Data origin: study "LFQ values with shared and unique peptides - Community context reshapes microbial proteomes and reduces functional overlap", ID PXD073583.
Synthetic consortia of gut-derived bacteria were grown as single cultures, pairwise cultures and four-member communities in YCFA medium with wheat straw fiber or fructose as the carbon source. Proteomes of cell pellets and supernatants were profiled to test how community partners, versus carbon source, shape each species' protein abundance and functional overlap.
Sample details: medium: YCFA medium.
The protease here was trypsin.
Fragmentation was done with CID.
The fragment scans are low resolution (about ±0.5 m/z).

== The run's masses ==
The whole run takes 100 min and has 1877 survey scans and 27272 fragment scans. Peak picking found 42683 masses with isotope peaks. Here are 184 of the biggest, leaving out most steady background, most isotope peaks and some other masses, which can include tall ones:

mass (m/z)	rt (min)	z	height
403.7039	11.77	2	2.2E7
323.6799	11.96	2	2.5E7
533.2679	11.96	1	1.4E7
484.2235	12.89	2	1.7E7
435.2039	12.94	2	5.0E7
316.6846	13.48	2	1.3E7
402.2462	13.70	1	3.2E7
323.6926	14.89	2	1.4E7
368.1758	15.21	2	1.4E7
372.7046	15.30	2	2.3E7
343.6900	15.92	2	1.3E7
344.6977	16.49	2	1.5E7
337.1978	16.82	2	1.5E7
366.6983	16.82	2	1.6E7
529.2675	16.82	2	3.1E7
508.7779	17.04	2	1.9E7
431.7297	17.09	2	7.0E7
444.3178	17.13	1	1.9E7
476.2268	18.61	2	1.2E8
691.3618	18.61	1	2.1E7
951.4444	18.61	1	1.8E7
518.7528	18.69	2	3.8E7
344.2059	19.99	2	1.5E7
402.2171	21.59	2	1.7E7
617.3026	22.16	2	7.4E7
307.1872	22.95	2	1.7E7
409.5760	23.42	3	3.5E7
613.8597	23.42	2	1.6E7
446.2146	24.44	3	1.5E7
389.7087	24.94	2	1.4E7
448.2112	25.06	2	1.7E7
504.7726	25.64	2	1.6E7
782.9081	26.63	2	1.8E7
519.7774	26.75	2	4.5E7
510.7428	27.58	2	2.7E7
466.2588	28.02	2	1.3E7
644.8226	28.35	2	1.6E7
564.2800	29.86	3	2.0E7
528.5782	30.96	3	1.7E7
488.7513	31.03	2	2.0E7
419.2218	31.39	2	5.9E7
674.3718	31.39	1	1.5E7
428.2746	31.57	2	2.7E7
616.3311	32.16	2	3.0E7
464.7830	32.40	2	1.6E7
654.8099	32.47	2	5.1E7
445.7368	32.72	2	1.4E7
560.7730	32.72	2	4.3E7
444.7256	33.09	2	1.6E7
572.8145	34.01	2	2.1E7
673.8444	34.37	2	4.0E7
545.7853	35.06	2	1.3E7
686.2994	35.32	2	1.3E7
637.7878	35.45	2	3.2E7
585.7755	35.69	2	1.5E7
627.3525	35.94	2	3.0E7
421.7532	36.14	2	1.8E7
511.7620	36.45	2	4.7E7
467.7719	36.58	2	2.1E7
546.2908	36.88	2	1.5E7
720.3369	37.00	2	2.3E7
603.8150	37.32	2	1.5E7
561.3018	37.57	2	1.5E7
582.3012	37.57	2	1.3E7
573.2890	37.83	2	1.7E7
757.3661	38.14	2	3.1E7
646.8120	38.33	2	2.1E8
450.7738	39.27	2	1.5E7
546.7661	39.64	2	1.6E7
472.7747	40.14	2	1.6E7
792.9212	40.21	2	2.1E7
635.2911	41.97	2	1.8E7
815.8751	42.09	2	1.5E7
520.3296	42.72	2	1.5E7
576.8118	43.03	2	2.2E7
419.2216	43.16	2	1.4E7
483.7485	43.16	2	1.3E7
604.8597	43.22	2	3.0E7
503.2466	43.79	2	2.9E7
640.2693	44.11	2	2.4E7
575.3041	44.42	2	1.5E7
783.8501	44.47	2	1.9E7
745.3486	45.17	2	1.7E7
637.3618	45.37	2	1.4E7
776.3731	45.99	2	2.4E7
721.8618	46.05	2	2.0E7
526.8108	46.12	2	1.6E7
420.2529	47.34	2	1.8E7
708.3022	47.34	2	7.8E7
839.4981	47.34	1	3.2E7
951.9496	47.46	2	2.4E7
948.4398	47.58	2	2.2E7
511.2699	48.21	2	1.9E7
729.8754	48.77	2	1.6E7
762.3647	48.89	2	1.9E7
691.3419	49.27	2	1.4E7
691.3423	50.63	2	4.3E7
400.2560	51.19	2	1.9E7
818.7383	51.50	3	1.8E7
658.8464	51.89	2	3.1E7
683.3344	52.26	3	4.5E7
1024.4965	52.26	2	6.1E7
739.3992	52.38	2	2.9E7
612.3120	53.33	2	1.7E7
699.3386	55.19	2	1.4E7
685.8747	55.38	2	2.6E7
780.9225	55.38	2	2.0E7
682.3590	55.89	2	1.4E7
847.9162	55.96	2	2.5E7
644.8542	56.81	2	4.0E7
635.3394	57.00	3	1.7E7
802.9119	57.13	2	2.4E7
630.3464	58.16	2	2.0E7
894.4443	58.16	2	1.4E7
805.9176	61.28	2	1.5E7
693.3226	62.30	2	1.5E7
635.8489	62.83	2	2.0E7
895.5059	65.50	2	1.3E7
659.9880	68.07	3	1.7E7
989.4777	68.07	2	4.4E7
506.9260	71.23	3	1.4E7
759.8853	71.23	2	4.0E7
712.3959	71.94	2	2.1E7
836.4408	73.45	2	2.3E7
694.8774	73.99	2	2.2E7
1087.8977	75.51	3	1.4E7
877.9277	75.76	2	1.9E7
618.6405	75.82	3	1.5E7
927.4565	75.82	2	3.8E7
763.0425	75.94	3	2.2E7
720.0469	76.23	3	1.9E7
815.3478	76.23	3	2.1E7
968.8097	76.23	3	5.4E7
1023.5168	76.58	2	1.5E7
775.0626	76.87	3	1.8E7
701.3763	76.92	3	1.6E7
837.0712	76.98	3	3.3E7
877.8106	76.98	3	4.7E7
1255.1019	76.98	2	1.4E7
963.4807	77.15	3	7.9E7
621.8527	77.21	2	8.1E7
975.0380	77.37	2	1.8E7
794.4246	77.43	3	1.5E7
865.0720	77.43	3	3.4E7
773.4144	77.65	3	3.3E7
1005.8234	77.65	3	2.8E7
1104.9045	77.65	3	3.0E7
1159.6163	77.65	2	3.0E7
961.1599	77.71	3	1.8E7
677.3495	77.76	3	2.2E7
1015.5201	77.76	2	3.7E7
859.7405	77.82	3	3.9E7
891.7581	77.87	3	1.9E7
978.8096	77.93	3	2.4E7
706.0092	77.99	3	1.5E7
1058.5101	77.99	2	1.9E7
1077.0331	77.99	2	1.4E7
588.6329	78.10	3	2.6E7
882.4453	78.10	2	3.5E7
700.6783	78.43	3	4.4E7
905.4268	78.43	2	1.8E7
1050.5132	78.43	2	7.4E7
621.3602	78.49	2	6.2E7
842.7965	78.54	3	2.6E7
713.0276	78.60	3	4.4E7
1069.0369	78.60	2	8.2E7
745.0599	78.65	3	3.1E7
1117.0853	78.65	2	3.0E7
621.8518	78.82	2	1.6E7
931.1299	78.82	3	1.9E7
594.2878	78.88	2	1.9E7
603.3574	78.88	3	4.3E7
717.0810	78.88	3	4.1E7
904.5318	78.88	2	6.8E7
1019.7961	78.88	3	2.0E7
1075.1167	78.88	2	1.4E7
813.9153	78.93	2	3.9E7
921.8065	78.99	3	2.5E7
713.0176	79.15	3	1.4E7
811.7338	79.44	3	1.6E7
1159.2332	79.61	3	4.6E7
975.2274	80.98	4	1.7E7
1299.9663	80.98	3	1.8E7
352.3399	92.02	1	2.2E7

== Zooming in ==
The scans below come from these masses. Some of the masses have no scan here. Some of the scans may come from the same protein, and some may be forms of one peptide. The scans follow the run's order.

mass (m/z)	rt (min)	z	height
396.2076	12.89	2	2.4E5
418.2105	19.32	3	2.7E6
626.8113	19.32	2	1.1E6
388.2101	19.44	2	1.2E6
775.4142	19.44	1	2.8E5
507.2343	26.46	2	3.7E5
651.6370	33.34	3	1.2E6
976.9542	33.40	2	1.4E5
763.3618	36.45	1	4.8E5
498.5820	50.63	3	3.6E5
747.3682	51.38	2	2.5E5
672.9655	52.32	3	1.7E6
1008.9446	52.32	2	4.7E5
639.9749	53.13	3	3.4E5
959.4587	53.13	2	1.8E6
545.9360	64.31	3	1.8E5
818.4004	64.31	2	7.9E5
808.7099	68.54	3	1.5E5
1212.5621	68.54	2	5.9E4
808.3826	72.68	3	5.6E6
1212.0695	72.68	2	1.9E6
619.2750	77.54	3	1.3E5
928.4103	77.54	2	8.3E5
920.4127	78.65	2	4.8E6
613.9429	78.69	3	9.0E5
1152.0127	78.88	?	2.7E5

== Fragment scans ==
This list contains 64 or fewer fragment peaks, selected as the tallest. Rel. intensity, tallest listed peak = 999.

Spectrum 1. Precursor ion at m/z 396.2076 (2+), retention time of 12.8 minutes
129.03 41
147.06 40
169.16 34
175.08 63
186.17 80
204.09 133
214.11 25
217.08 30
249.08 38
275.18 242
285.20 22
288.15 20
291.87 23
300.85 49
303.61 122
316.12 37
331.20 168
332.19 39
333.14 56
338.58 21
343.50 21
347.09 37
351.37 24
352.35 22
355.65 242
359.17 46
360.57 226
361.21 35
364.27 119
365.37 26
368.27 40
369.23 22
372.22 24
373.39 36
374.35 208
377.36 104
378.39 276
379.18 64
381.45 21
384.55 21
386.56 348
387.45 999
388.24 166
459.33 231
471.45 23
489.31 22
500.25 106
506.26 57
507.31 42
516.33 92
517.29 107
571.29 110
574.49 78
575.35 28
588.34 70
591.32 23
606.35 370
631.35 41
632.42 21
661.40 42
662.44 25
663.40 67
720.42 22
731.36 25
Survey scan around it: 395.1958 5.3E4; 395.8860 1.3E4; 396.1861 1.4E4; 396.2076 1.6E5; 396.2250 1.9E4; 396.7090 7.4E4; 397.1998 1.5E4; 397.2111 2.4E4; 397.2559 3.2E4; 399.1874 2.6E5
Fragment assignments: 147.06 = y1 | 204.09 = y2 | 275.18 = y3 | 388.24 = y4 | 459.33 = y5 | 606.35 = y6 | 303.61 = y6²⁺ | 720.42 = y7 | 333.14 = b3 | 517.29 = b5 | 588.34 = b6 | 169.16 = b2-NH3 | 316.12 = b3-NH3 | 500.25 = b5-NH3 | 571.29 = b6-NH3 | 489.31 = a5 | 186.17 = b2 or y2-H2O | 387.45 = precursor-H2O²⁺
Assignment: ANM[Oxidation]ALAGK, 99%
From: Putative aldouronate transport system substrate-binding protein (SAMN02745229_03502, A0A1M6DBY3, Butyrivibrio fibrisolvens)

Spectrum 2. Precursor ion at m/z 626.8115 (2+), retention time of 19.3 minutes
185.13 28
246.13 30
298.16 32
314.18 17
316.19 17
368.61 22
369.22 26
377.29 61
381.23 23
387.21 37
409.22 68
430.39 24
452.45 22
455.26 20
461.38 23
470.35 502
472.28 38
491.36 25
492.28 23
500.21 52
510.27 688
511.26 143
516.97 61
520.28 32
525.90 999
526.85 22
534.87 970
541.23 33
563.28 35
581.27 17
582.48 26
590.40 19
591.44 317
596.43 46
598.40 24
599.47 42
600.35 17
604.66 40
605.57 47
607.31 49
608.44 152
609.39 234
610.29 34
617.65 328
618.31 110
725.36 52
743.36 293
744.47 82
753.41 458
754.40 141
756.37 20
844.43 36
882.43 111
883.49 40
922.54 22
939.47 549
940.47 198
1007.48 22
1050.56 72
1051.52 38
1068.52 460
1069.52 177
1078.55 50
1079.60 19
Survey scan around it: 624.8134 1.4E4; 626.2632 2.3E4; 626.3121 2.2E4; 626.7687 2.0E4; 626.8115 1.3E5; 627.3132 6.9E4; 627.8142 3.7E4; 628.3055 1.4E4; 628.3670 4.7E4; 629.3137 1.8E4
Fragment assignments: 246.13 = y2 | 409.22 = y3 | 510.27 = y4 | 753.41 = y6 | 377.29 = y6²⁺ | 882.43 = y7 | 939.47 = y8 | 470.35 = y8²⁺ | 1068.52 = y9 | 534.87 = y9²⁺ | 591.44 = y10²⁺ | 185.13 = b2 | 314.18 = b3 | 500.21 = b5 | 743.36 = b7 | 844.43 = b8 | 1007.48 = b9 | 1078.55 = b10 | 607.31 = y5-H2O | 525.90 = y9-H2O²⁺ | 725.36 = b7-H2O | 472.28 = a5 | 617.65 = precursor-H2O²⁺ | 511.26 = y4 13C | 744.47 = b7 13C | 754.40 = y6 13C | 883.49 = y7 13C | 940.47 = y8 13C | 1069.52 = y9 13C | 1079.60 = b10 13C
Assignment: AIEGEKDTYAR, 99%
From: Putative aldouronate transport system substrate-binding protein (SAMN02745229_03502, A0A1M6DBY3, Butyrivibrio fibrisolvens)

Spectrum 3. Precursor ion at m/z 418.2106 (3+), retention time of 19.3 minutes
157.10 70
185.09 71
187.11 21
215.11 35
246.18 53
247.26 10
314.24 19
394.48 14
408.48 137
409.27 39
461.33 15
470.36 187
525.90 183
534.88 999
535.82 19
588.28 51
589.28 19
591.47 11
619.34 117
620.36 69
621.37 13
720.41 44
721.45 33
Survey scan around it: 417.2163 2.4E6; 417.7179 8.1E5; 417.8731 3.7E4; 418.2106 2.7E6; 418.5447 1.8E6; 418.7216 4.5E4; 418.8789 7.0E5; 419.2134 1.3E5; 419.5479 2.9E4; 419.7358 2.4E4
Same neutral mass as scan 2, at another charge and at about the same time. Shared peaks include that scan's b2, b3, y2, y8²⁺ and y9²⁺.
Fragment assignments: 246.18 = y2 | 470.36 = y8²⁺ | 534.88 = y9²⁺ | 185.09 = b2 | 314.24 = b3 | 525.90 = y9-H2O²⁺
Assignment: AIEGEKDTYAR, 99%
From: Putative aldouronate transport system substrate-binding protein (SAMN02745229_03502, A0A1M6DBY3, Butyrivibrio fibrisolvens)

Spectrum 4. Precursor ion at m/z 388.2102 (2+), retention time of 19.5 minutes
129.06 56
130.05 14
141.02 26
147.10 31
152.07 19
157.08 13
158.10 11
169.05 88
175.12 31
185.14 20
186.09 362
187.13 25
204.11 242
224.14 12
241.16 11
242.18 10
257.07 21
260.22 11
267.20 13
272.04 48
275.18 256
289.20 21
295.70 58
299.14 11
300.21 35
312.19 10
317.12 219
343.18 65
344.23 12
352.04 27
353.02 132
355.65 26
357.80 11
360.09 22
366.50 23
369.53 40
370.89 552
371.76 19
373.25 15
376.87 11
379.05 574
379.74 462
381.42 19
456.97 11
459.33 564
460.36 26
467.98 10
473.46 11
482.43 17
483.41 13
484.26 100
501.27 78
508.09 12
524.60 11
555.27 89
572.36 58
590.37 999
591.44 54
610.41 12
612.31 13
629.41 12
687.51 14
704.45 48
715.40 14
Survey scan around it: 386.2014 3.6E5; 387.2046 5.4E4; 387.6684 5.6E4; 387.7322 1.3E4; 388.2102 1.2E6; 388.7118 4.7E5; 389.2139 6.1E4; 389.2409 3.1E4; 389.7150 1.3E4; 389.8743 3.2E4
Compared with scan 1, the neutral mass is about 15.99 Da lighter. Shared peaks include that scan's y1, y2, y3 and y5. Shifted by that mass, divided by the ion's charge: scan 1's b3 to 317.12, b5 to 501.27, y6 to 590.37, y6²⁺ to 295.70, y7 to 704.45.
Fragment assignments: 147.10 = y1 | 204.11 = y2 | 275.18 = y3 | 459.33 = y5 | 590.37 = y6 | 295.70 = y6²⁺ | 704.45 = y7 | 353.02 = y7²⁺ | 186.09 = b2 | 317.12 = b3 | 501.27 = b5 | 129.06 = y1-H2O | 169.05 = b2-NH3 | 300.21 = b3-NH3 | 484.26 = b5-NH3 | 555.27 = b6-NH3 | 289.20 = a3 | 379.05 = precursor-H2O²⁺ | 460.36 = y5 13C | 591.44 = y6 13C
Assignment: ANMALAGK, 99%
From: Putative aldouronate transport system substrate-binding protein (SAMN02745229_03502, A0A1M6DBY3, Butyrivibrio fibrisolvens)

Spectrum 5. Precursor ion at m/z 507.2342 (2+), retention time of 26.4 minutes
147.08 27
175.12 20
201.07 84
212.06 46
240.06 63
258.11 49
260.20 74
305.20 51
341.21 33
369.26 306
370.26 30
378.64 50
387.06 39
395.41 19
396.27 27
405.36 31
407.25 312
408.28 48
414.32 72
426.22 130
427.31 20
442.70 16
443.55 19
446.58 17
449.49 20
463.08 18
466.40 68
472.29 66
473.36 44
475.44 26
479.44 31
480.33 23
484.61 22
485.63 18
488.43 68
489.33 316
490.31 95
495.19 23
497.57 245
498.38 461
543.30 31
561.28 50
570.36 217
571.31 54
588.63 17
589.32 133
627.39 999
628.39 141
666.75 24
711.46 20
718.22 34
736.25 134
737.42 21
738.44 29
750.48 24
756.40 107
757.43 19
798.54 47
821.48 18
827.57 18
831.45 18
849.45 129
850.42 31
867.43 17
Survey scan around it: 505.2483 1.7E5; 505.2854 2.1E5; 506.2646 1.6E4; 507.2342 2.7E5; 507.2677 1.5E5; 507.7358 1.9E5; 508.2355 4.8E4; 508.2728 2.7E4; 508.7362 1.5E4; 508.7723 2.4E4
Fragment assignments: 147.08 = y1 | 260.20 = y2 | 407.25 = y3 | 570.36 = y4 | 627.39 = y5 | 756.40 = y6 | 414.32 = y7²⁺ | 258.11 = b3 | 738.44 = y6-H2O | 240.06 = b3-H2O | 369.26 = b4-H2O | 426.22 = b5-H2O | 589.32 = b6-H2O | 736.25 = b7-H2O | 849.45 = b8-H2O | 498.38 = precursor-H2O²⁺ | 370.26 = b4-H2O 13C | 408.28 = y3 13C | 427.31 = b5-H2O 13C | 571.31 = y4 13C | 628.39 = y5 13C | 737.42 = b7-H2O 13C | 757.43 = y6 13C | 850.42 = b8-H2O 13C
Assignment: EGAEGYM[Oxidation]IK, 99%
From: Putative aldouronate transport system substrate-binding protein (SAMN02745229_03502, A0A1M6DBY3, Butyrivibrio fibrisolvens)

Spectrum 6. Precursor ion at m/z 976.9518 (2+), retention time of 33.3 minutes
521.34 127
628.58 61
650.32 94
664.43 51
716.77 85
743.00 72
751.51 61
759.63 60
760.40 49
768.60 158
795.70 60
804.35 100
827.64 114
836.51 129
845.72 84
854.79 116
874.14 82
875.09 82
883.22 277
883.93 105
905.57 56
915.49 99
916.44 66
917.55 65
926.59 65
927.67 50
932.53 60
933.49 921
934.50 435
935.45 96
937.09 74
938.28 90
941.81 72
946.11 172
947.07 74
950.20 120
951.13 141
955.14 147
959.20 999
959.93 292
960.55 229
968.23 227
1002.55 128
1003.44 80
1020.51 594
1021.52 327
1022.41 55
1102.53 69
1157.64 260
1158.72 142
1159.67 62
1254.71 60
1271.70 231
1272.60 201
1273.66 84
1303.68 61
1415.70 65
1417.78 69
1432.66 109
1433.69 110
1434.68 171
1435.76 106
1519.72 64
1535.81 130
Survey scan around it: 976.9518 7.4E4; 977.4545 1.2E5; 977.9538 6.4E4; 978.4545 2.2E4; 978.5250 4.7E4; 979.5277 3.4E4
Fragment assignments: 521.34 = y5 | 650.32 = y6 | 836.51 = y7 | 1157.64 = y10 | 1271.70 = y11 | 1434.68 = y12 | 1535.81 = y13 | 768.60 = y13²⁺ | 883.22 = y16²⁺ | 926.59 = y17²⁺ | 1303.68 = b12 | 1432.66 = b13 | 1519.72 = b14 | 1254.71 = y11-NH3 | 1417.78 = y12-NH3 | 874.14 = y16-H2O²⁺ | 664.43 = b7-H2O | 1415.70 = b13-NH3 | 905.57 = a9 | 915.49 = b9-H2O or y8-H2O | 933.49 = y8 or b9 | 1002.55 = y9-H2O or b10-H2O | 1020.51 = y9 or b10 | 968.23 = precursor-H2O²⁺ | 1158.72 = y10 13C | 1272.60 = y11 13C | 1433.69 = b13 13C | 1435.76 = y12 13C
Assignment: TSGTATYNHSPWESTSVK, 99%
From: Putative aldouronate transport system substrate-binding protein (SAMN02745229_03502, A0A1M6DBY3, Butyrivibrio fibrisolvens)

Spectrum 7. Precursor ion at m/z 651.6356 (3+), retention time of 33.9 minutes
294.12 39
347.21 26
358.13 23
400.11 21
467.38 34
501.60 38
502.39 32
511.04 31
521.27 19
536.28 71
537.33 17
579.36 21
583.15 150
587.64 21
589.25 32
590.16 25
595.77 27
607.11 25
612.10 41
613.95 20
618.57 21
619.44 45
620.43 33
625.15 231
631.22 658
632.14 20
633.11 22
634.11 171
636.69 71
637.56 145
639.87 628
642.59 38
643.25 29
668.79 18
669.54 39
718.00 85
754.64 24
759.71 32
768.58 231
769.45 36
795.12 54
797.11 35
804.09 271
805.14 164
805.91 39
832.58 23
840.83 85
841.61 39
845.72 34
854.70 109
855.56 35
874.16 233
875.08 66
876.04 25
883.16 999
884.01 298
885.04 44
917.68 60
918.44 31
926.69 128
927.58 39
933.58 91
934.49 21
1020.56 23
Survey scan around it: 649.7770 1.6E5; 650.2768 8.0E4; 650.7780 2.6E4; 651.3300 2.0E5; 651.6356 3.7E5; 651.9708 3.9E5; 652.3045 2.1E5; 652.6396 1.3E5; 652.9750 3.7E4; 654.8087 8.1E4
Same neutral mass as scan 6, at another charge. Shared peaks include scan 6's y5, y13²⁺, y16²⁺ and y17²⁺.
Fragment assignments: 521.27 = y5 | 579.36 = y10²⁺ | 718.00 = y12²⁺ | 768.58 = y13²⁺ | 804.09 = y14²⁺ | 883.16 = y16²⁺ | 926.69 = y17²⁺ | 347.21 = b4 | 874.16 = y16-H2O²⁺ | 583.15 = y16-H2O³⁺ | 854.70 = y15²⁺ or b16²⁺ | 933.58 = y8 or b9
Assignment: TSGTATYNHSPWESTSVK, 99%
From: Putative aldouronate transport system substrate-binding protein (SAMN02745229_03502, A0A1M6DBY3, Butyrivibrio fibrisolvens)

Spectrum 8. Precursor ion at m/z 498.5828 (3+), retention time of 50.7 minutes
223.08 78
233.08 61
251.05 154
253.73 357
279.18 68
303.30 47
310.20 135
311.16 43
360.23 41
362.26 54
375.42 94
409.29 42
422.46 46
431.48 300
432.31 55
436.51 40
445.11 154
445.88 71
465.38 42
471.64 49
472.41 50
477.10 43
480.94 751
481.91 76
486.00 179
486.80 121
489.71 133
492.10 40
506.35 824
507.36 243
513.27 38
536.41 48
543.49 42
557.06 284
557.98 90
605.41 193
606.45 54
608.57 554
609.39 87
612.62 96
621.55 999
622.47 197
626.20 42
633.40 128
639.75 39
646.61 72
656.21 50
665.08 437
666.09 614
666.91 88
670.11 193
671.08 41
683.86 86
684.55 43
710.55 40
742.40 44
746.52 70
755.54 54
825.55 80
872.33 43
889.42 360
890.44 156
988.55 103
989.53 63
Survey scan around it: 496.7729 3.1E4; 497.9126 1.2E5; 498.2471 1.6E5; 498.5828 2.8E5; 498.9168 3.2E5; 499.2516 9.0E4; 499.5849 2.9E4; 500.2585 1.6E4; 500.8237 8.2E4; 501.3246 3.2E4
Fragment assignments: 310.20 = y2 | 409.29 = y3 | 506.35 = y4 | 253.73 = y4²⁺ | 605.41 = y5 | 303.30 = y5²⁺ | 608.57 = y10²⁺ | 666.09 = y11²⁺ | 279.18 = b2 | 742.40 = b6 | 889.42 = b7 | 445.11 = b7²⁺ | 988.55 = b8 | 543.49 = b9²⁺ | 486.00 = b8-H2O²⁺ | 251.05 = a2 | 507.36 = y4 13C | 606.45 = y5 13C | 890.44 = b7 13C | 989.53 = b8 13C
Assignment: YDGKDYFVPVYK, 99%
From: Putative aldouronate transport system substrate-binding protein (SAMN02745229_03502, A0A1M6DBY3, Butyrivibrio fibrisolvens)

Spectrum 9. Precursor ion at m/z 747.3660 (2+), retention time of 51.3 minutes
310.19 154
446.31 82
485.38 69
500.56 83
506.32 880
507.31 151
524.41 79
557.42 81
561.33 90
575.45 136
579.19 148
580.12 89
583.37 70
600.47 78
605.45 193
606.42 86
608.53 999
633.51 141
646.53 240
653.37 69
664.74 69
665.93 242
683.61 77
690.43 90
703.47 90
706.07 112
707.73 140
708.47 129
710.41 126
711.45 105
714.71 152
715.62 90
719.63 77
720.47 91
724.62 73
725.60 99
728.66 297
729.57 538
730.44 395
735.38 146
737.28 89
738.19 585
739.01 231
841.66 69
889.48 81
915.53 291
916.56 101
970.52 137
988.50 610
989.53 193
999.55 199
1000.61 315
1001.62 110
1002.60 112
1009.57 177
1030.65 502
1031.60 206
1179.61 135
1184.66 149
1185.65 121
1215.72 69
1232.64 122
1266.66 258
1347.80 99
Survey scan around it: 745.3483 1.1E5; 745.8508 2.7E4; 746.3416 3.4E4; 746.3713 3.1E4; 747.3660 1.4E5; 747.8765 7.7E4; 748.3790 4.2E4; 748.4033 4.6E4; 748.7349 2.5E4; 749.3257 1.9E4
Same neutral mass as scan 8, in a different charge state. The peaks in common include scan 8's b7, b8, y2, y4, y5 and y10²⁺.
Fragment assignments: 310.19 = y2 | 506.32 = y4 | 605.45 = y5 | 915.53 = y7 | 1030.65 = y8 | 1215.72 = y10 | 608.53 = y10²⁺ | 579.19 = b5 | 889.48 = b7 | 988.50 = b8 | 1184.66 = b10 | 1347.80 = b11 | 446.31 = b4-H2O | 561.33 = b5-H2O | 970.52 = b8-H2O | 738.19 = precursor-H2O²⁺ | 507.31 = y4 13C | 606.42 = y5 13C | 916.56 = y7 13C | 989.53 = b8 13C | 1031.60 = y8 13C | 1185.65 = b10 13C
Assignment: YDGKDYFVPVYK, 99%
From: Putative aldouronate transport system substrate-binding protein (SAMN02745229_03502, A0A1M6DBY3, Butyrivibrio fibrisolvens)

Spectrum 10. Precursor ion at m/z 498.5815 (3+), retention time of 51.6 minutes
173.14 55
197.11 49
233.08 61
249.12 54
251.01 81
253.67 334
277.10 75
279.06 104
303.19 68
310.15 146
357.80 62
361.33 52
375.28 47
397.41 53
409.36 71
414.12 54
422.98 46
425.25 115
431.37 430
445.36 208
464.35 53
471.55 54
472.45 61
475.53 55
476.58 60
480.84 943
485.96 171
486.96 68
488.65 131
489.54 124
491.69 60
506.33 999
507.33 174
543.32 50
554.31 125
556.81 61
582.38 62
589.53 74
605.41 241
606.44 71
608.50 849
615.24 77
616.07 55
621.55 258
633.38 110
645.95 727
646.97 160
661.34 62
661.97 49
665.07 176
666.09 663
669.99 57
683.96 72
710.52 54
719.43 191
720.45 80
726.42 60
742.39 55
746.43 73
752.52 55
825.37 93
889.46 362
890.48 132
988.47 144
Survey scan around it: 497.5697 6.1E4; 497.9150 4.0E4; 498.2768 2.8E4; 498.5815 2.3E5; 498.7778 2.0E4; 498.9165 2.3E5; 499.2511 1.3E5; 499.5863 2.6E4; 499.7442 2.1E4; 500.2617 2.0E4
Same precursor as scan 8. Shared peaks include scan 8's y2, y3, y4, y4²⁺, y5, y5²⁺, y10²⁺ and y11²⁺.
Fragment assignments: 310.15 = y2 | 409.36 = y3 | 506.33 = y4 | 253.67 = y4²⁺ | 605.41 = y5 | 303.19 = y5²⁺ | 752.52 = y6 | 608.50 = y10²⁺ | 666.09 = y11²⁺ | 279.06 = b2 | 464.35 = b4 | 742.39 = b6 | 889.46 = b7 | 445.36 = b7²⁺ | 988.47 = b8 | 543.32 = b9²⁺ | 485.96 = b8-H2O²⁺ | 507.33 = y4 13C | 606.44 = y5 13C | 890.48 = b7 13C
Assignment: YDGKDYFVPVYK, 99%
From: Putative aldouronate transport system substrate-binding protein (SAMN02745229_03502, A0A1M6DBY3, Butyrivibrio fibrisolvens)

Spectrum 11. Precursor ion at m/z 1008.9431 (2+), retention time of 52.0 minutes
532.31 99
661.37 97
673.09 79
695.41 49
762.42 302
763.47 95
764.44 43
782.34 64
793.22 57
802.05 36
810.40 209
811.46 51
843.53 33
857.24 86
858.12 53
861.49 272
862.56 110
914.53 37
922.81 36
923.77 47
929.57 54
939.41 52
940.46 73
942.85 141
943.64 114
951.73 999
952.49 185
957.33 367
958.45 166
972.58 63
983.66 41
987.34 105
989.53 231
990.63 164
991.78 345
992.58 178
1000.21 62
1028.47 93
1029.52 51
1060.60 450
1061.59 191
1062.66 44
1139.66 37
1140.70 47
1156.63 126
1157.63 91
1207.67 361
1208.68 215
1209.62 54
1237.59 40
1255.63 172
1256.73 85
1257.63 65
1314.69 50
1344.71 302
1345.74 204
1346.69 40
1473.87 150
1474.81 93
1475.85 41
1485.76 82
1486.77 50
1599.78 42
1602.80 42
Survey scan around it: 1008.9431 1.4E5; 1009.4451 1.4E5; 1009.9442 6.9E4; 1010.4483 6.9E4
Fragment assignments: 532.31 = y4 | 661.37 = y5 | 762.42 = y6 | 861.49 = y7 | 989.53 = y8 | 1060.60 = y9 | 1207.67 = y10 | 1344.71 = y11 | 673.09 = y11²⁺ | 1473.87 = y12 | 1602.80 = y13 | 802.05 = y13²⁺ | 951.73 = y16²⁺ | 810.40 = b7 | 957.33 = b8 | 1028.47 = b9 | 1156.63 = b10 | 1255.63 = b11 | 1485.76 = b13 | 1599.78 = b14 | 843.53 = y7-H2O | 972.58 = y8-NH3 | 939.41 = b8-H2O | 940.46 = b8-NH3 | 1237.59 = b11-H2O | 782.34 = a7 | 1000.21 = precursor-H2O²⁺ | 763.47 = y6 13C | 811.46 = b7 13C | 862.56 = y7 13C | 958.45 = b8 13C | 990.63 = y8 13C | 1029.52 = b9 13C | 1061.59 = y9 13C | 1157.63 = b10 13C | 1208.68 = y10 13C | 1256.73 = b11 13C | 1345.74 = y11 13C | 1474.81 = y12 13C | 1486.77 = b13 13C
Assignment: DGNQEEHFAQVTENWGR, 99%
From: Putative aldouronate transport system substrate-binding protein (SAMN02745229_03502, A0A1M6DBY3, Butyrivibrio fibrisolvens)

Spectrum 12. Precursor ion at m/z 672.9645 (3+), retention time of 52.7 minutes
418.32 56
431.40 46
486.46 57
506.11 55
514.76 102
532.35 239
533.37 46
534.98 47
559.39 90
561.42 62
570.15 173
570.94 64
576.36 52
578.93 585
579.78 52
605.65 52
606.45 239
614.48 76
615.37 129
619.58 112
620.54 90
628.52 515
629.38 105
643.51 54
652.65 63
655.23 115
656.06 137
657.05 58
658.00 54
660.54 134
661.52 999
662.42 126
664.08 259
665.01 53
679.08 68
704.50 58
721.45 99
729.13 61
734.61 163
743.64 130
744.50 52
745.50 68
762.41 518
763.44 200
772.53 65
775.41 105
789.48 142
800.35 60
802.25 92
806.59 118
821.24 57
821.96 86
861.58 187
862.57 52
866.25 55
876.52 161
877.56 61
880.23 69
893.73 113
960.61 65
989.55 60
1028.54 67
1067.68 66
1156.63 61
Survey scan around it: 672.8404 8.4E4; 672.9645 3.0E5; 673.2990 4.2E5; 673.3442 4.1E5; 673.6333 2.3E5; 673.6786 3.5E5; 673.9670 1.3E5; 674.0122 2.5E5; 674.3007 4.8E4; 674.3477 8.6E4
Same neutral mass as scan 11, in a different charge state. Shared peaks include that scan's b9, b10, y4, y5, y6, y7, y8 and y13²⁺.
Fragment assignments: 418.32 = y3 | 532.35 = y4 | 661.52 = y5 | 762.41 = y6 | 861.58 = y7 | 989.55 = y8 | 802.25 = y13²⁺ | 866.25 = y14²⁺ | 1028.54 = b9 | 514.76 = b9²⁺ | 1156.63 = b10 | 578.93 = b10²⁺ | 628.52 = b11²⁺ | 679.08 = b12²⁺ | 743.64 = b13²⁺ | 893.73 = b15²⁺ | 664.08 = y11-H2O²⁺ | 655.23 = b6-H2O | 619.58 = b11-H2O²⁺ | 734.61 = b13-H2O²⁺ | 533.37 = y4 13C | 662.42 = y5 13C | 763.44 = y6 13C | 862.57 = y7 13C
Assignment: DGNQEEHFAQVTENWGR, 99%
From: Putative aldouronate transport system substrate-binding protein (SAMN02745229_03502, A0A1M6DBY3, Butyrivibrio fibrisolvens)

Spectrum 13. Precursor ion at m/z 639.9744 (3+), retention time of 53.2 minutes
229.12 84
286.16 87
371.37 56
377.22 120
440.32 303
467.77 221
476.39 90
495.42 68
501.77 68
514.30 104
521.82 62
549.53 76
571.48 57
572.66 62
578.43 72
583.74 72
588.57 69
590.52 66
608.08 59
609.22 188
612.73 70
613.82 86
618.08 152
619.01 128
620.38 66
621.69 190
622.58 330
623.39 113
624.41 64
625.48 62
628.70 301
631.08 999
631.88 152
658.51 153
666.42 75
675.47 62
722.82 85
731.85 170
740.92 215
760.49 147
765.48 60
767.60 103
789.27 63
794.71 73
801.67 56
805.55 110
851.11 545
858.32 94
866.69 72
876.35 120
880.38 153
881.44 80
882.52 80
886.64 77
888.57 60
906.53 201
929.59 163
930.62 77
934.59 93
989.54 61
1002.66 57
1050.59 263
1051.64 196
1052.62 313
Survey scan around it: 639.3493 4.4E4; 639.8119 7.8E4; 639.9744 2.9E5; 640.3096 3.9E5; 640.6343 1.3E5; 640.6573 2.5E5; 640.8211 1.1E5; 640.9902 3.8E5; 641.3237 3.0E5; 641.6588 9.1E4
Fragment assignments: 628.70 = y6 | 929.59 = y9 | 521.82 = y10²⁺ | 805.55 = b7 | 876.35 = b8 | 989.54 = b9 | 495.42 = b9²⁺ | 588.57 = b11²⁺ | 794.71 = b15²⁺ | 851.11 = b16²⁺ | 658.51 = b6-H2O | 930.62 = y9 13C
Assignment: M[Oxidation]LDSNVEAIGEDPEAIAK, 90%
From: Putative aldouronate transport system substrate-binding protein (SAMN02745229_03502, A0A1M6DBY3, Butyrivibrio fibrisolvens)

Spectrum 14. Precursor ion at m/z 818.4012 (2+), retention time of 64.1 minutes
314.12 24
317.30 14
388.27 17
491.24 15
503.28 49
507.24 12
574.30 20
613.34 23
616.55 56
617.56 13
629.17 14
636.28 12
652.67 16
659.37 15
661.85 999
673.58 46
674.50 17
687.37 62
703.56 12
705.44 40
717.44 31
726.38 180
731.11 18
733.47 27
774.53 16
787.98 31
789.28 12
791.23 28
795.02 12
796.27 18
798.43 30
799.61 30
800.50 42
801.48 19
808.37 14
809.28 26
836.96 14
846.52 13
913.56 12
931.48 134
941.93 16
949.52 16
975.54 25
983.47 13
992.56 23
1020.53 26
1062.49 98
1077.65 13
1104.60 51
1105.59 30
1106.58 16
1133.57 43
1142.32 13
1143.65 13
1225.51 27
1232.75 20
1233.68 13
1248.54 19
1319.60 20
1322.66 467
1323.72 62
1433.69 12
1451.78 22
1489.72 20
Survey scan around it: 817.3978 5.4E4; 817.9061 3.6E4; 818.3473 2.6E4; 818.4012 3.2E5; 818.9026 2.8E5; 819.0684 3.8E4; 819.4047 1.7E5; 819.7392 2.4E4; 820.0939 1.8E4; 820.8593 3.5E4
Fragment assignments: 388.27 = y4 | 503.28 = y5 | 616.55 = y6 | 931.48 = y9 | 1062.49 = y10 | 1225.51 = y11 | 613.34 = y11²⁺ | 1322.66 = y12 | 661.85 = y12²⁺ | 1451.78 = y13 | 726.38 = y13²⁺ | 314.12 = b3 | 574.30 = b5 | 705.44 = b6 | 1020.53 = b9 | 1133.57 = b10 | 1248.54 = b11 | 1319.60 = b12 | 1489.72 = b14 | 798.43 = y8-H2O | 717.44 = y13-H2O²⁺ | 617.56 = y6 13C | 1323.72 = y12 13C
Assignment: ALEPYMDEALDAGIK, 99%
From: Putative aldouronate transport system substrate-binding protein (SAMN02745229_03502, A0A1M6DBY3, Butyrivibrio fibrisolvens)

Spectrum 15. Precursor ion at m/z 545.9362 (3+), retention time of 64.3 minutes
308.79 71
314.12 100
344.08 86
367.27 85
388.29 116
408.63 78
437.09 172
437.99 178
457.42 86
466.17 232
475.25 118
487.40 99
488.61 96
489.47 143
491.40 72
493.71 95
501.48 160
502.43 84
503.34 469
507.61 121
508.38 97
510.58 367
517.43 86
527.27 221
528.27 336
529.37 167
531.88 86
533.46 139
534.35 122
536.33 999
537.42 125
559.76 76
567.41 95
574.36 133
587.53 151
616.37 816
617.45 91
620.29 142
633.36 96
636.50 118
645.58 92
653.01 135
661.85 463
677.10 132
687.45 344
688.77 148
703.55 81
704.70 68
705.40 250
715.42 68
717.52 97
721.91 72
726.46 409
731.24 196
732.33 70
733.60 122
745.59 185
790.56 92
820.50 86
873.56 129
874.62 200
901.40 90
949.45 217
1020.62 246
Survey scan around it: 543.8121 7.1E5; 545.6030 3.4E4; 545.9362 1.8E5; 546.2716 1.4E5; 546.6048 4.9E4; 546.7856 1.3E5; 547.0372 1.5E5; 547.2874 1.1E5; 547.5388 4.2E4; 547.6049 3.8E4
The same neutral mass as scan 14, at another charge and at about the same time. Shared peaks include scan 14's b3, b5, b6, y4, y5, y6, y12²⁺ and y13²⁺.
Fragment assignments: 388.29 = y4 | 503.34 = y5 | 616.37 = y6 | 308.79 = y6²⁺ | 687.45 = y7 | 408.63 = y8²⁺ | 531.88 = y10²⁺ | 661.85 = y12²⁺ | 726.46 = y13²⁺ | 314.12 = b3 | 574.36 = b5 | 705.40 = b6 | 820.50 = b7 | 949.45 = b8 | 475.25 = b8²⁺ | 510.58 = b9²⁺ | 567.41 = b10²⁺ | 688.77 = b13²⁺ | 745.59 = b14²⁺ | 617.45 = y6 13C
Assignment: ALEPYMDEALDAGIK, 99%
From: Putative aldouronate transport system substrate-binding protein (SAMN02745229_03502, A0A1M6DBY3, Butyrivibrio fibrisolvens)

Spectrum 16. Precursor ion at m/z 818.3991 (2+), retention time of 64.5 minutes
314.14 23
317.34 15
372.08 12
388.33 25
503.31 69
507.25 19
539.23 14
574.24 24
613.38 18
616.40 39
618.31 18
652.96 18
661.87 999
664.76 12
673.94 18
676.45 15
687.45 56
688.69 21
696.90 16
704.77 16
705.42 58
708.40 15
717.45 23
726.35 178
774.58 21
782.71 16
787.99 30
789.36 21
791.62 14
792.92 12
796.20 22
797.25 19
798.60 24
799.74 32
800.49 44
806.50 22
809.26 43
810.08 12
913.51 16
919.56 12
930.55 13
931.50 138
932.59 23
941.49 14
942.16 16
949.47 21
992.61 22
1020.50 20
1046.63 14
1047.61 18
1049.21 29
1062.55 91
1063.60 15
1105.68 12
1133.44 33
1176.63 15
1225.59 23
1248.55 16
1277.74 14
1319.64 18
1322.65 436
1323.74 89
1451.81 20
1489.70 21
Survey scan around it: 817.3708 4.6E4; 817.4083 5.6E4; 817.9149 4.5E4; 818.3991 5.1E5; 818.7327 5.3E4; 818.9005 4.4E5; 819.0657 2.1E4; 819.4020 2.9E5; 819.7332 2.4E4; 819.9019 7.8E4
Same neutral mass as scan 15, in a different charge state and at about the same time. Recurring here: that scan's b6, b8, y4, y5, y6, y7, y12²⁺ and y13²⁺.
Fragment assignments: 388.33 = y4 | 503.31 = y5 | 616.40 = y6 | 687.45 = y7 | 931.50 = y9 | 1062.55 = y10 | 1225.59 = y11 | 1322.65 = y12 | 661.87 = y12²⁺ | 1451.81 = y13 | 726.35 = y13²⁺ | 314.14 = b3 | 574.24 = b5 | 705.42 = b6 | 949.47 = b8 | 1020.50 = b9 | 1133.44 = b10 | 1248.55 = b11 | 1319.64 = b12 | 1489.70 = b14 | 798.60 = y8-H2O | 717.45 = y13-H2O²⁺ | 932.59 = y9 13C | 1063.60 = y10 13C | 1323.74 = y12 13C
Assignment: ALEPYMDEALDAGIK, 99%
From: Putative aldouronate transport system substrate-binding protein (SAMN02745229_03502, A0A1M6DBY3, Butyrivibrio fibrisolvens)

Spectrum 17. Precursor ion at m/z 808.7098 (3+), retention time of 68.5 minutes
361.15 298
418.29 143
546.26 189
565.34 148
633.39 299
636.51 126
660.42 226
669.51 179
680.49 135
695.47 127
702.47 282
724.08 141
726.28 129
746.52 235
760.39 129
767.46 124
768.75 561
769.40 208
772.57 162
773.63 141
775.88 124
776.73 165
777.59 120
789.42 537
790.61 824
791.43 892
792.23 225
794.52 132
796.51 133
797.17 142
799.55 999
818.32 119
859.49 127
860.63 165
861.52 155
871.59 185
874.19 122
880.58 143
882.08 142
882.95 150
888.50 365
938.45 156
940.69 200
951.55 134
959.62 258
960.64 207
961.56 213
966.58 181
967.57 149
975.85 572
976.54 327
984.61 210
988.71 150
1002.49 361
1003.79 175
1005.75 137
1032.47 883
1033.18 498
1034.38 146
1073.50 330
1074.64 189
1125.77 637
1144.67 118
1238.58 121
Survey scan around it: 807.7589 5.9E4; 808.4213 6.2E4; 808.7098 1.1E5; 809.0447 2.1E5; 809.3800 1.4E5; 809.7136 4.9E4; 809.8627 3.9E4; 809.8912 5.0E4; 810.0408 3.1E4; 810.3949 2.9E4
Fragment assignments: 361.15 = y3 | 660.42 = y6 | 789.42 = y7 | 888.50 = y8 | 959.62 = y9 | 695.47 = b7 | 794.52 = b8 | 1238.58 = b12 | 669.51 = b13²⁺ | 768.75 = b15²⁺ | 882.95 = b17²⁺ | 940.69 = b18²⁺ | 975.85 = b19²⁺ | 1032.47 = b20²⁺ | 1125.77 = b22²⁺
Assignment: ATYNTGSVDEAEVQAVEDAIN[Deamidated]AR, 85%
From: Putative aldouronate transport system substrate-binding protein (SAMN02745229_03502, A0A1M6DBY3, Butyrivibrio fibrisolvens)

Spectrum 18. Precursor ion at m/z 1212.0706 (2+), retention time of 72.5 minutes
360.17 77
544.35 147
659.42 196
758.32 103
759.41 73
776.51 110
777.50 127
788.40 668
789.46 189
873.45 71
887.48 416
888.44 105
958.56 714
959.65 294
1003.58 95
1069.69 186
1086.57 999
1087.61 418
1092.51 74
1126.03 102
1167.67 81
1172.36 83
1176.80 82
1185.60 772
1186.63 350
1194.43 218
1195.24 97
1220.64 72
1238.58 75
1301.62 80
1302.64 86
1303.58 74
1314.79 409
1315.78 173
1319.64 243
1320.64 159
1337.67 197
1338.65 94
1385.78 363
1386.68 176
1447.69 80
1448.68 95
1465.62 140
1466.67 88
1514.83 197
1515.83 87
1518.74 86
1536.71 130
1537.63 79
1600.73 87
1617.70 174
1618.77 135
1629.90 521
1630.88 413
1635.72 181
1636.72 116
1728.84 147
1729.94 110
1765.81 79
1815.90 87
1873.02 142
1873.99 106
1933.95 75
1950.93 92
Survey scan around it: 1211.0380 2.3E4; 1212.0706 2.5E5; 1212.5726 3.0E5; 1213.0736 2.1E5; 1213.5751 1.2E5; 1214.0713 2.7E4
Fragment assignments: 360.17 = y3 | 544.35 = y5 | 659.42 = y6 | 788.40 = y7 | 887.48 = y8 | 958.56 = y9 | 1086.57 = y10 | 1185.60 = y11 | 1314.79 = y12 | 1385.78 = y13 | 1514.83 = y14 | 1629.90 = y15 | 1728.84 = y16 | 1815.90 = y17 | 1873.02 = y18 | 1126.03 = y21²⁺ | 1176.80 = y22²⁺ | 1238.58 = b12 | 1337.67 = b13 | 1465.62 = b14 | 1536.71 = b15 | 1635.72 = b16 | 1950.93 = b19 | 1069.69 = y10-NH3 | 776.51 = b8-H2O | 777.50 = b8-NH3 | 1092.51 = b11-NH3 | 1220.64 = b12-H2O | 1319.64 = b13-H2O | 1447.69 = b14-H2O | 1448.68 = b14-NH3 | 1518.74 = b15-H2O | 1617.70 = b16-H2O | 1933.95 = b19-NH3 | 1167.67 = y11-H2O or y22-H2O²⁺ | 789.46 = y7 13C | 888.44 = y8 13C | 959.65 = y9 13C | 1087.61 = y10 13C | 1186.63 = y11 13C | 1315.78 = y12 13C | 1338.65 = b13 13C | 1386.68 = y13 13C | 1466.67 = b14 13C | 1515.83 = y14 13C | 1537.63 = b15 13C | 1630.88 = y15 13C | 1636.72 = b16 13C | 1729.94 = y16 13C | 1873.99 = y18 13C
Assignment: ATYNTGSVDEAEVQAVEDAINAR, 99%
From: Putative aldouronate transport system substrate-binding protein (SAMN02745229_03502, A0A1M6DBY3, Butyrivibrio fibrisolvens)

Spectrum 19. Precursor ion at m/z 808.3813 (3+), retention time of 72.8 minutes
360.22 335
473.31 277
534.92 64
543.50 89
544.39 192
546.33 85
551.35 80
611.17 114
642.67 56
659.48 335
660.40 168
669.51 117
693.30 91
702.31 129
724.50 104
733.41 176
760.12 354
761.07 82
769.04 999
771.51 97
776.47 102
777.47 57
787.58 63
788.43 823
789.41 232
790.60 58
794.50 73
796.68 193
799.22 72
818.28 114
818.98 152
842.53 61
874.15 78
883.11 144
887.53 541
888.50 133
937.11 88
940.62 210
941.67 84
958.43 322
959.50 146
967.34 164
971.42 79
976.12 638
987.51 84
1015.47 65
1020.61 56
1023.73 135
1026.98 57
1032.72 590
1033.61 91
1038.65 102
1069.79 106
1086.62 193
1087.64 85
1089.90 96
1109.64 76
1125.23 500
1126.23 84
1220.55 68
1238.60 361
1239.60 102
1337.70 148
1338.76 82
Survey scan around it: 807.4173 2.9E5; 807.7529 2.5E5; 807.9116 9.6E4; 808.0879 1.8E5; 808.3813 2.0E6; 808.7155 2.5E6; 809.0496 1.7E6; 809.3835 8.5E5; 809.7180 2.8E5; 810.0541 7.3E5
The same neutral mass as scan 18, at another charge and at about the same time. Recurring here: that scan's b13, y3, y5, y6, y7, y8, y9 and y10.
Fragment assignments: 360.22 = y3 | 473.31 = y4 | 544.39 = y5 | 659.48 = y6 | 788.43 = y7 | 887.53 = y8 | 958.43 = y9 | 1086.62 = y10 | 693.30 = y13²⁺ | 937.11 = y18²⁺ | 987.51 = y19²⁺ | 551.35 = b5 | 794.50 = b8 | 1038.65 = b10 | 1109.64 = b11 | 1238.60 = b12 | 1337.70 = b13 | 669.51 = b13²⁺ | 733.41 = b14²⁺ | 769.04 = b15²⁺ | 883.11 = b17²⁺ | 976.12 = b19²⁺ | 1032.72 = b20²⁺ | 1089.90 = b21²⁺ | 1125.23 = b22²⁺ | 771.51 = y7-NH3 | 776.47 = b8-H2O | 1020.61 = b10-H2O | 546.33 = b11-H2O²⁺ | 1220.55 = b12-H2O | 724.50 = b14-H2O²⁺ | 760.12 = b15-H2O²⁺ | 874.15 = b17-H2O²⁺ | 1023.73 = b20-H2O²⁺ | 940.62 = b18²⁺ or y9-H2O | 660.40 = y6 13C | 789.41 = y7 13C | 888.50 = y8 13C | 959.50 = y9 13C | 1087.64 = y10 13C | 1239.60 = b12 13C | 1338.76 = b13 13C
Assignment: ATYNTGSVDEAEVQAVEDAINAR, 99%
From: Putative aldouronate transport system substrate-binding protein (SAMN02745229_03502, A0A1M6DBY3, Butyrivibrio fibrisolvens)

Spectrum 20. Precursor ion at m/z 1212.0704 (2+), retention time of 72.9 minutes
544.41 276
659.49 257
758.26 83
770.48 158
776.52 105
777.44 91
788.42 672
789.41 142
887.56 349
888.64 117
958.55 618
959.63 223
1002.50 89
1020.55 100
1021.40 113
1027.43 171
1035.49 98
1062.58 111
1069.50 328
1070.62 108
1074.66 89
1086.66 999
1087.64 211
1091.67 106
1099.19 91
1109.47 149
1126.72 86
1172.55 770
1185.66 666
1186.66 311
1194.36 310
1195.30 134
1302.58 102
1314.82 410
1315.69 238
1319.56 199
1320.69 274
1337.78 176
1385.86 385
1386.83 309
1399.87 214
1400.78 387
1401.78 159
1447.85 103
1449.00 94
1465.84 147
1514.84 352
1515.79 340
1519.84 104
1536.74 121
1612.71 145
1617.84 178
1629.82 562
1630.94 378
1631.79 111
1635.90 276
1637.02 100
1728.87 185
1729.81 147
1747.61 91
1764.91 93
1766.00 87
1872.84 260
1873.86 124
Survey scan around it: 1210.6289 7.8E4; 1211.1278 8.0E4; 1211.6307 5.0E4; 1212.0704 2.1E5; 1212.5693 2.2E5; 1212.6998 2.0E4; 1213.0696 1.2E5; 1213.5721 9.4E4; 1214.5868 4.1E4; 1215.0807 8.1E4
The same precursor as scan 18 and at about the same time. The peaks in common include that scan's y10, y11, y12, y13, y14, y15, y16 and y18.
Fragment assignments: 544.41 = y5 | 659.49 = y6 | 788.42 = y7 | 887.56 = y8 | 958.55 = y9 | 1086.66 = y10 | 1185.66 = y11 | 1314.82 = y12 | 1385.86 = y13 | 1514.84 = y14 | 1629.82 = y15 | 1728.87 = y16 | 1872.84 = y18 | 1109.47 = b11 | 1337.78 = b13 | 1465.84 = b14 | 1536.74 = b15 | 1635.90 = b16 | 1764.91 = b17 | 770.48 = y7-H2O | 776.52 = b8-H2O | 1020.55 = b10-H2O | 1021.40 = b10-NH3 | 1319.56 = b13-H2O | 1320.69 = b13-NH3 | 1617.84 = b16-H2O | 789.41 = y7 13C | 888.64 = y8 13C | 959.63 = y9 13C | 1087.64 = y10 13C | 1186.66 = y11 13C | 1315.69 = y12 13C | 1386.83 = y13 13C | 1515.79 = y14 13C | 1630.94 = y15 13C | 1637.02 = b16 13C | 1729.81 = y16 13C | 1766.00 = b17 13C | 1873.86 = y18 13C
Assignment: ATYNTGSVDEAEVQAVEDAINAR, 99%
From: Putative aldouronate transport system substrate-binding protein (SAMN02745229_03502, A0A1M6DBY3, Butyrivibrio fibrisolvens)

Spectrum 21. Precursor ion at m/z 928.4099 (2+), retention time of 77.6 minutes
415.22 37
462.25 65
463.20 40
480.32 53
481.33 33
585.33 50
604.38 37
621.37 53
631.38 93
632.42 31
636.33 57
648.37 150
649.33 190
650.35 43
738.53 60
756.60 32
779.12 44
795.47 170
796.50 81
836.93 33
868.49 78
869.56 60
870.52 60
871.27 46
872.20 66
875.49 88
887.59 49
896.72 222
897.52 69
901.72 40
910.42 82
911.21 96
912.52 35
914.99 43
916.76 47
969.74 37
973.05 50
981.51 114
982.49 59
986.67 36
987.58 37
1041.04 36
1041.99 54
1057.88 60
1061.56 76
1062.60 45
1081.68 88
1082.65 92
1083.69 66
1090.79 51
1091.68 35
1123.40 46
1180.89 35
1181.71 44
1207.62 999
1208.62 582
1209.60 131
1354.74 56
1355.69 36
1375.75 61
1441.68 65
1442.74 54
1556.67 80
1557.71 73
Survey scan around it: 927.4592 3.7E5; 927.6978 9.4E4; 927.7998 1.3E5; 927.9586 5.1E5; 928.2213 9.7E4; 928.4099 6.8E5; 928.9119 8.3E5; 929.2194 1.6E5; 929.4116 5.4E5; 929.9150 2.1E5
Fragment assignments: 462.25 = y4 | 648.37 = y5 | 795.47 = y6 | 981.51 = y7 | 1207.62 = y9 | 604.38 = y9²⁺ | 1354.74 = y10 | 1441.68 = y11 | 1556.67 = y12 | 415.22 = b3 | 649.33 = b5 | 875.49 = b7 | 1061.56 = b8 | 621.37 = a5 | 631.38 = y5-NH3 or b5-H2O | 650.35 = b5 13C | 796.50 = y6 13C | 982.49 = y7 13C | 1062.60 = b8 13C | 1355.69 = y10 13C | 1442.74 = y11 13C | 1557.71 = y12 13C
Assignment: LWDSM[Oxidation]PEWFWESAR, 99%
From: Putative aldouronate transport system substrate-binding protein (SAMN02745229_03502, A0A1M6DBY3, Butyrivibrio fibrisolvens)

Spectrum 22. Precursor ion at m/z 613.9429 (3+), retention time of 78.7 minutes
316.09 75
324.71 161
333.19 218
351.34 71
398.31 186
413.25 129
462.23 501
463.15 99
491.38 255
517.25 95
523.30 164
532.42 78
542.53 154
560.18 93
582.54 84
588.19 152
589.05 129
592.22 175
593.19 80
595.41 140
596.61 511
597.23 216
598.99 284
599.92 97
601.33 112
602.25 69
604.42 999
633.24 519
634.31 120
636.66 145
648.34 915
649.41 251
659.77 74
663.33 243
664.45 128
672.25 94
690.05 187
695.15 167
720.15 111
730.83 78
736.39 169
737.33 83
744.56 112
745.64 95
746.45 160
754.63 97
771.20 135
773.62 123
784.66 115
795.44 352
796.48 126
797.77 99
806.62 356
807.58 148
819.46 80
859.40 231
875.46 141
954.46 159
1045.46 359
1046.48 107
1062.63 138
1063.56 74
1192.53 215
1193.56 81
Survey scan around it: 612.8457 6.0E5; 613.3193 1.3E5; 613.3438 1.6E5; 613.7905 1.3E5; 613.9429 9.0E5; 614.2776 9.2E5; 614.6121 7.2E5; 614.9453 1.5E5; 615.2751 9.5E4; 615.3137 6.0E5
Against scan 21, the neutral mass is about 16.00 Da lighter. The peaks in common include that scan's y4, y5, y6 and y9²⁺. Moved by the same mass: scan 21's b5 to 633.24, b7 to 859.40, b8 to 1045.46.
Fragment assignments: 333.19 = y3 | 462.23 = y4 | 648.34 = y5 | 324.71 = y5²⁺ | 795.44 = y6 | 491.38 = y7²⁺ | 604.42 = y9²⁺ | 633.24 = b5 | 859.40 = b7 | 1045.46 = b8 | 523.30 = b8²⁺ | 1192.53 = b9 | 596.61 = b9²⁺ | 690.05 = b10²⁺ | 754.63 = b11²⁺ | 797.77 = b12²⁺ | 316.09 = y3-NH3 | 463.15 = y4 13C | 634.31 = b5 13C | 649.41 = y5 13C | 796.48 = y6 13C | 1046.48 = b8 13C | 1193.56 = b9 13C
Assignment: LWDSMPEWFWESAR, 99%
From: Putative aldouronate transport system substrate-binding protein (SAMN02745229_03502, A0A1M6DBY3, Butyrivibrio fibrisolvens)

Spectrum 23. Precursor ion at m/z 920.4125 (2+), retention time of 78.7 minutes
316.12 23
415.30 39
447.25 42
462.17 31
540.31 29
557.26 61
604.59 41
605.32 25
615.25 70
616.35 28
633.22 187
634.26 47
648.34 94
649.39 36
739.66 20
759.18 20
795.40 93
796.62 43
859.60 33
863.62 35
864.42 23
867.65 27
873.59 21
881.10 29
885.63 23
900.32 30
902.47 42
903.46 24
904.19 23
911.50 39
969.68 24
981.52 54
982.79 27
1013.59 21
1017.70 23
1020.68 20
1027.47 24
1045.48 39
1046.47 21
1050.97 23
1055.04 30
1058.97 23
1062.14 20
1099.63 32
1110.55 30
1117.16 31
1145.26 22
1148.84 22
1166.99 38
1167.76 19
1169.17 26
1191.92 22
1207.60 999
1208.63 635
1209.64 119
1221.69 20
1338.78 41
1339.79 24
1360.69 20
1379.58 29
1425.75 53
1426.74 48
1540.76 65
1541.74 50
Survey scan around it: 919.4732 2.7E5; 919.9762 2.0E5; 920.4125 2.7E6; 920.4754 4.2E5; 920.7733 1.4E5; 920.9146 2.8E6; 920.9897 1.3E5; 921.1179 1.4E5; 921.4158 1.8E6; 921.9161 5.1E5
Same neutral mass as scan 22, in a different charge state and at about the same time. Recurring here: that scan's b5, b8, y4, y5 and y6.
Fragment assignments: 462.17 = y4 | 648.34 = y5 | 795.40 = y6 | 981.52 = y7 | 1110.55 = y8 | 1207.60 = y9 | 1338.78 = y10 | 1425.75 = y11 | 1540.76 = y12 | 415.30 = b3 | 633.22 = b5 | 1045.48 = b8 | 316.12 = y3-NH3 | 615.25 = b5-H2O | 1027.47 = b8-H2O | 1360.69 = b10-H2O | 605.32 = a5 | 911.50 = precursor-H2O²⁺ | 616.35 = b5-H2O 13C | 634.26 = b5 13C | 649.39 = y5 13C | 1046.47 = b8 13C | 1208.63 = y9 13C | 1339.79 = y10 13C | 1426.74 = y11 13C | 1541.74 = y12 13C
Assignment: LWDSMPEWFWESAR, 99%
From: Putative aldouronate transport system substrate-binding protein (SAMN02745229_03502, A0A1M6DBY3, Butyrivibrio fibrisolvens)

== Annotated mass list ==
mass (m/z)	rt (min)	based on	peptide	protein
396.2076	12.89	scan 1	ANM[Oxidation]ALAGK	Putative aldouronate transport system substrate-binding protein (A0A1M6DBY3)
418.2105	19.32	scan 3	AIEGEKDTYAR	Putative aldouronate transport system substrate-binding protein (A0A1M6DBY3)
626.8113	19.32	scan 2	AIEGEKDTYAR	Putative aldouronate transport system substrate-binding protein (A0A1M6DBY3)
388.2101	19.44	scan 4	ANMALAGK	Putative aldouronate transport system substrate-binding protein (A0A1M6DBY3)
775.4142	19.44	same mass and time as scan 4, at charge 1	ANMALAGK	Putative aldouronate transport system substrate-binding protein (A0A1M6DBY3)
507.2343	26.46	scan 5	EGAEGYM[Oxidation]IK	Putative aldouronate transport system substrate-binding protein (A0A1M6DBY3)
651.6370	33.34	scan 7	TSGTATYNHSPWESTSVK	Putative aldouronate transport system substrate-binding protein (A0A1M6DBY3)
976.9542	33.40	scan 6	TSGTATYNHSPWESTSVK	Putative aldouronate transport system substrate-binding protein (A0A1M6DBY3)
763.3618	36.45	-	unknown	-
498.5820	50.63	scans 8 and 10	YDGKDYFVPVYK	Putative aldouronate transport system substrate-binding protein (A0A1M6DBY3)
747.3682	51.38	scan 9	YDGKDYFVPVYK	Putative aldouronate transport system substrate-binding protein (A0A1M6DBY3)
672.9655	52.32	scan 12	DGNQEEHFAQVTENWGR	Putative aldouronate transport system substrate-binding protein (A0A1M6DBY3)
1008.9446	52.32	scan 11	DGNQEEHFAQVTENWGR	Putative aldouronate transport system substrate-binding protein (A0A1M6DBY3)
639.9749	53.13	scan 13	M[Oxidation]LDSNVEAIGEDPEAIAK	Putative aldouronate transport system substrate-binding protein (A0A1M6DBY3)
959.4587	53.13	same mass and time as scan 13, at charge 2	M[Oxidation]LDSNVEAIGEDPEAIAK	Putative aldouronate transport system substrate-binding protein (A0A1M6DBY3)
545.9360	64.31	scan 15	ALEPYMDEALDAGIK	Putative aldouronate transport system substrate-binding protein (A0A1M6DBY3)
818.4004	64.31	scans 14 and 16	ALEPYMDEALDAGIK	Putative aldouronate transport system substrate-binding protein (A0A1M6DBY3)
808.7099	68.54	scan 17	ATYNTGSVDEAEVQAVEDAIN[Deamidated]AR	Putative aldouronate transport system substrate-binding protein (A0A1M6DBY3)
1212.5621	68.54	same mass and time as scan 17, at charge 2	ATYNTGSVDEAEVQAVEDAIN[Deamidated]AR	Putative aldouronate transport system substrate-binding protein (A0A1M6DBY3)
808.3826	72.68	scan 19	ATYNTGSVDEAEVQAVEDAINAR	Putative aldouronate transport system substrate-binding protein (A0A1M6DBY3)
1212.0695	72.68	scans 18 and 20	ATYNTGSVDEAEVQAVEDAINAR	Putative aldouronate transport system substrate-binding protein (A0A1M6DBY3)
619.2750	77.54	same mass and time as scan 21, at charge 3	LWDSM[Oxidation]PEWFWESAR	Putative aldouronate transport system substrate-binding protein (A0A1M6DBY3)
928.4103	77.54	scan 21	LWDSM[Oxidation]PEWFWESAR	Putative aldouronate transport system substrate-binding protein (A0A1M6DBY3)
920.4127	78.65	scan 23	LWDSMPEWFWESAR	Putative aldouronate transport system substrate-binding protein (A0A1M6DBY3)
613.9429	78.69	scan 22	LWDSMPEWFWESAR	Putative aldouronate transport system substrate-binding protein (A0A1M6DBY3)
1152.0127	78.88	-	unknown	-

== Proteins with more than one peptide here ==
- Scans 1, 2, 3, 4, 5, 6, 7, 8, 9, 10, 11, 12, 13, 14, 15, 16, 17, 18, 19, 20, 21, 22 and 23: 10 peptides of Putative aldouronate transport system substrate-binding protein (SAMN02745229_03502, A0A1M6DBY3, Butyrivibrio fibrisolvens). These scans cover residues 64-86, 110-117, 154-217, 220-234, 336-352 and 411-428 of its 528 residues.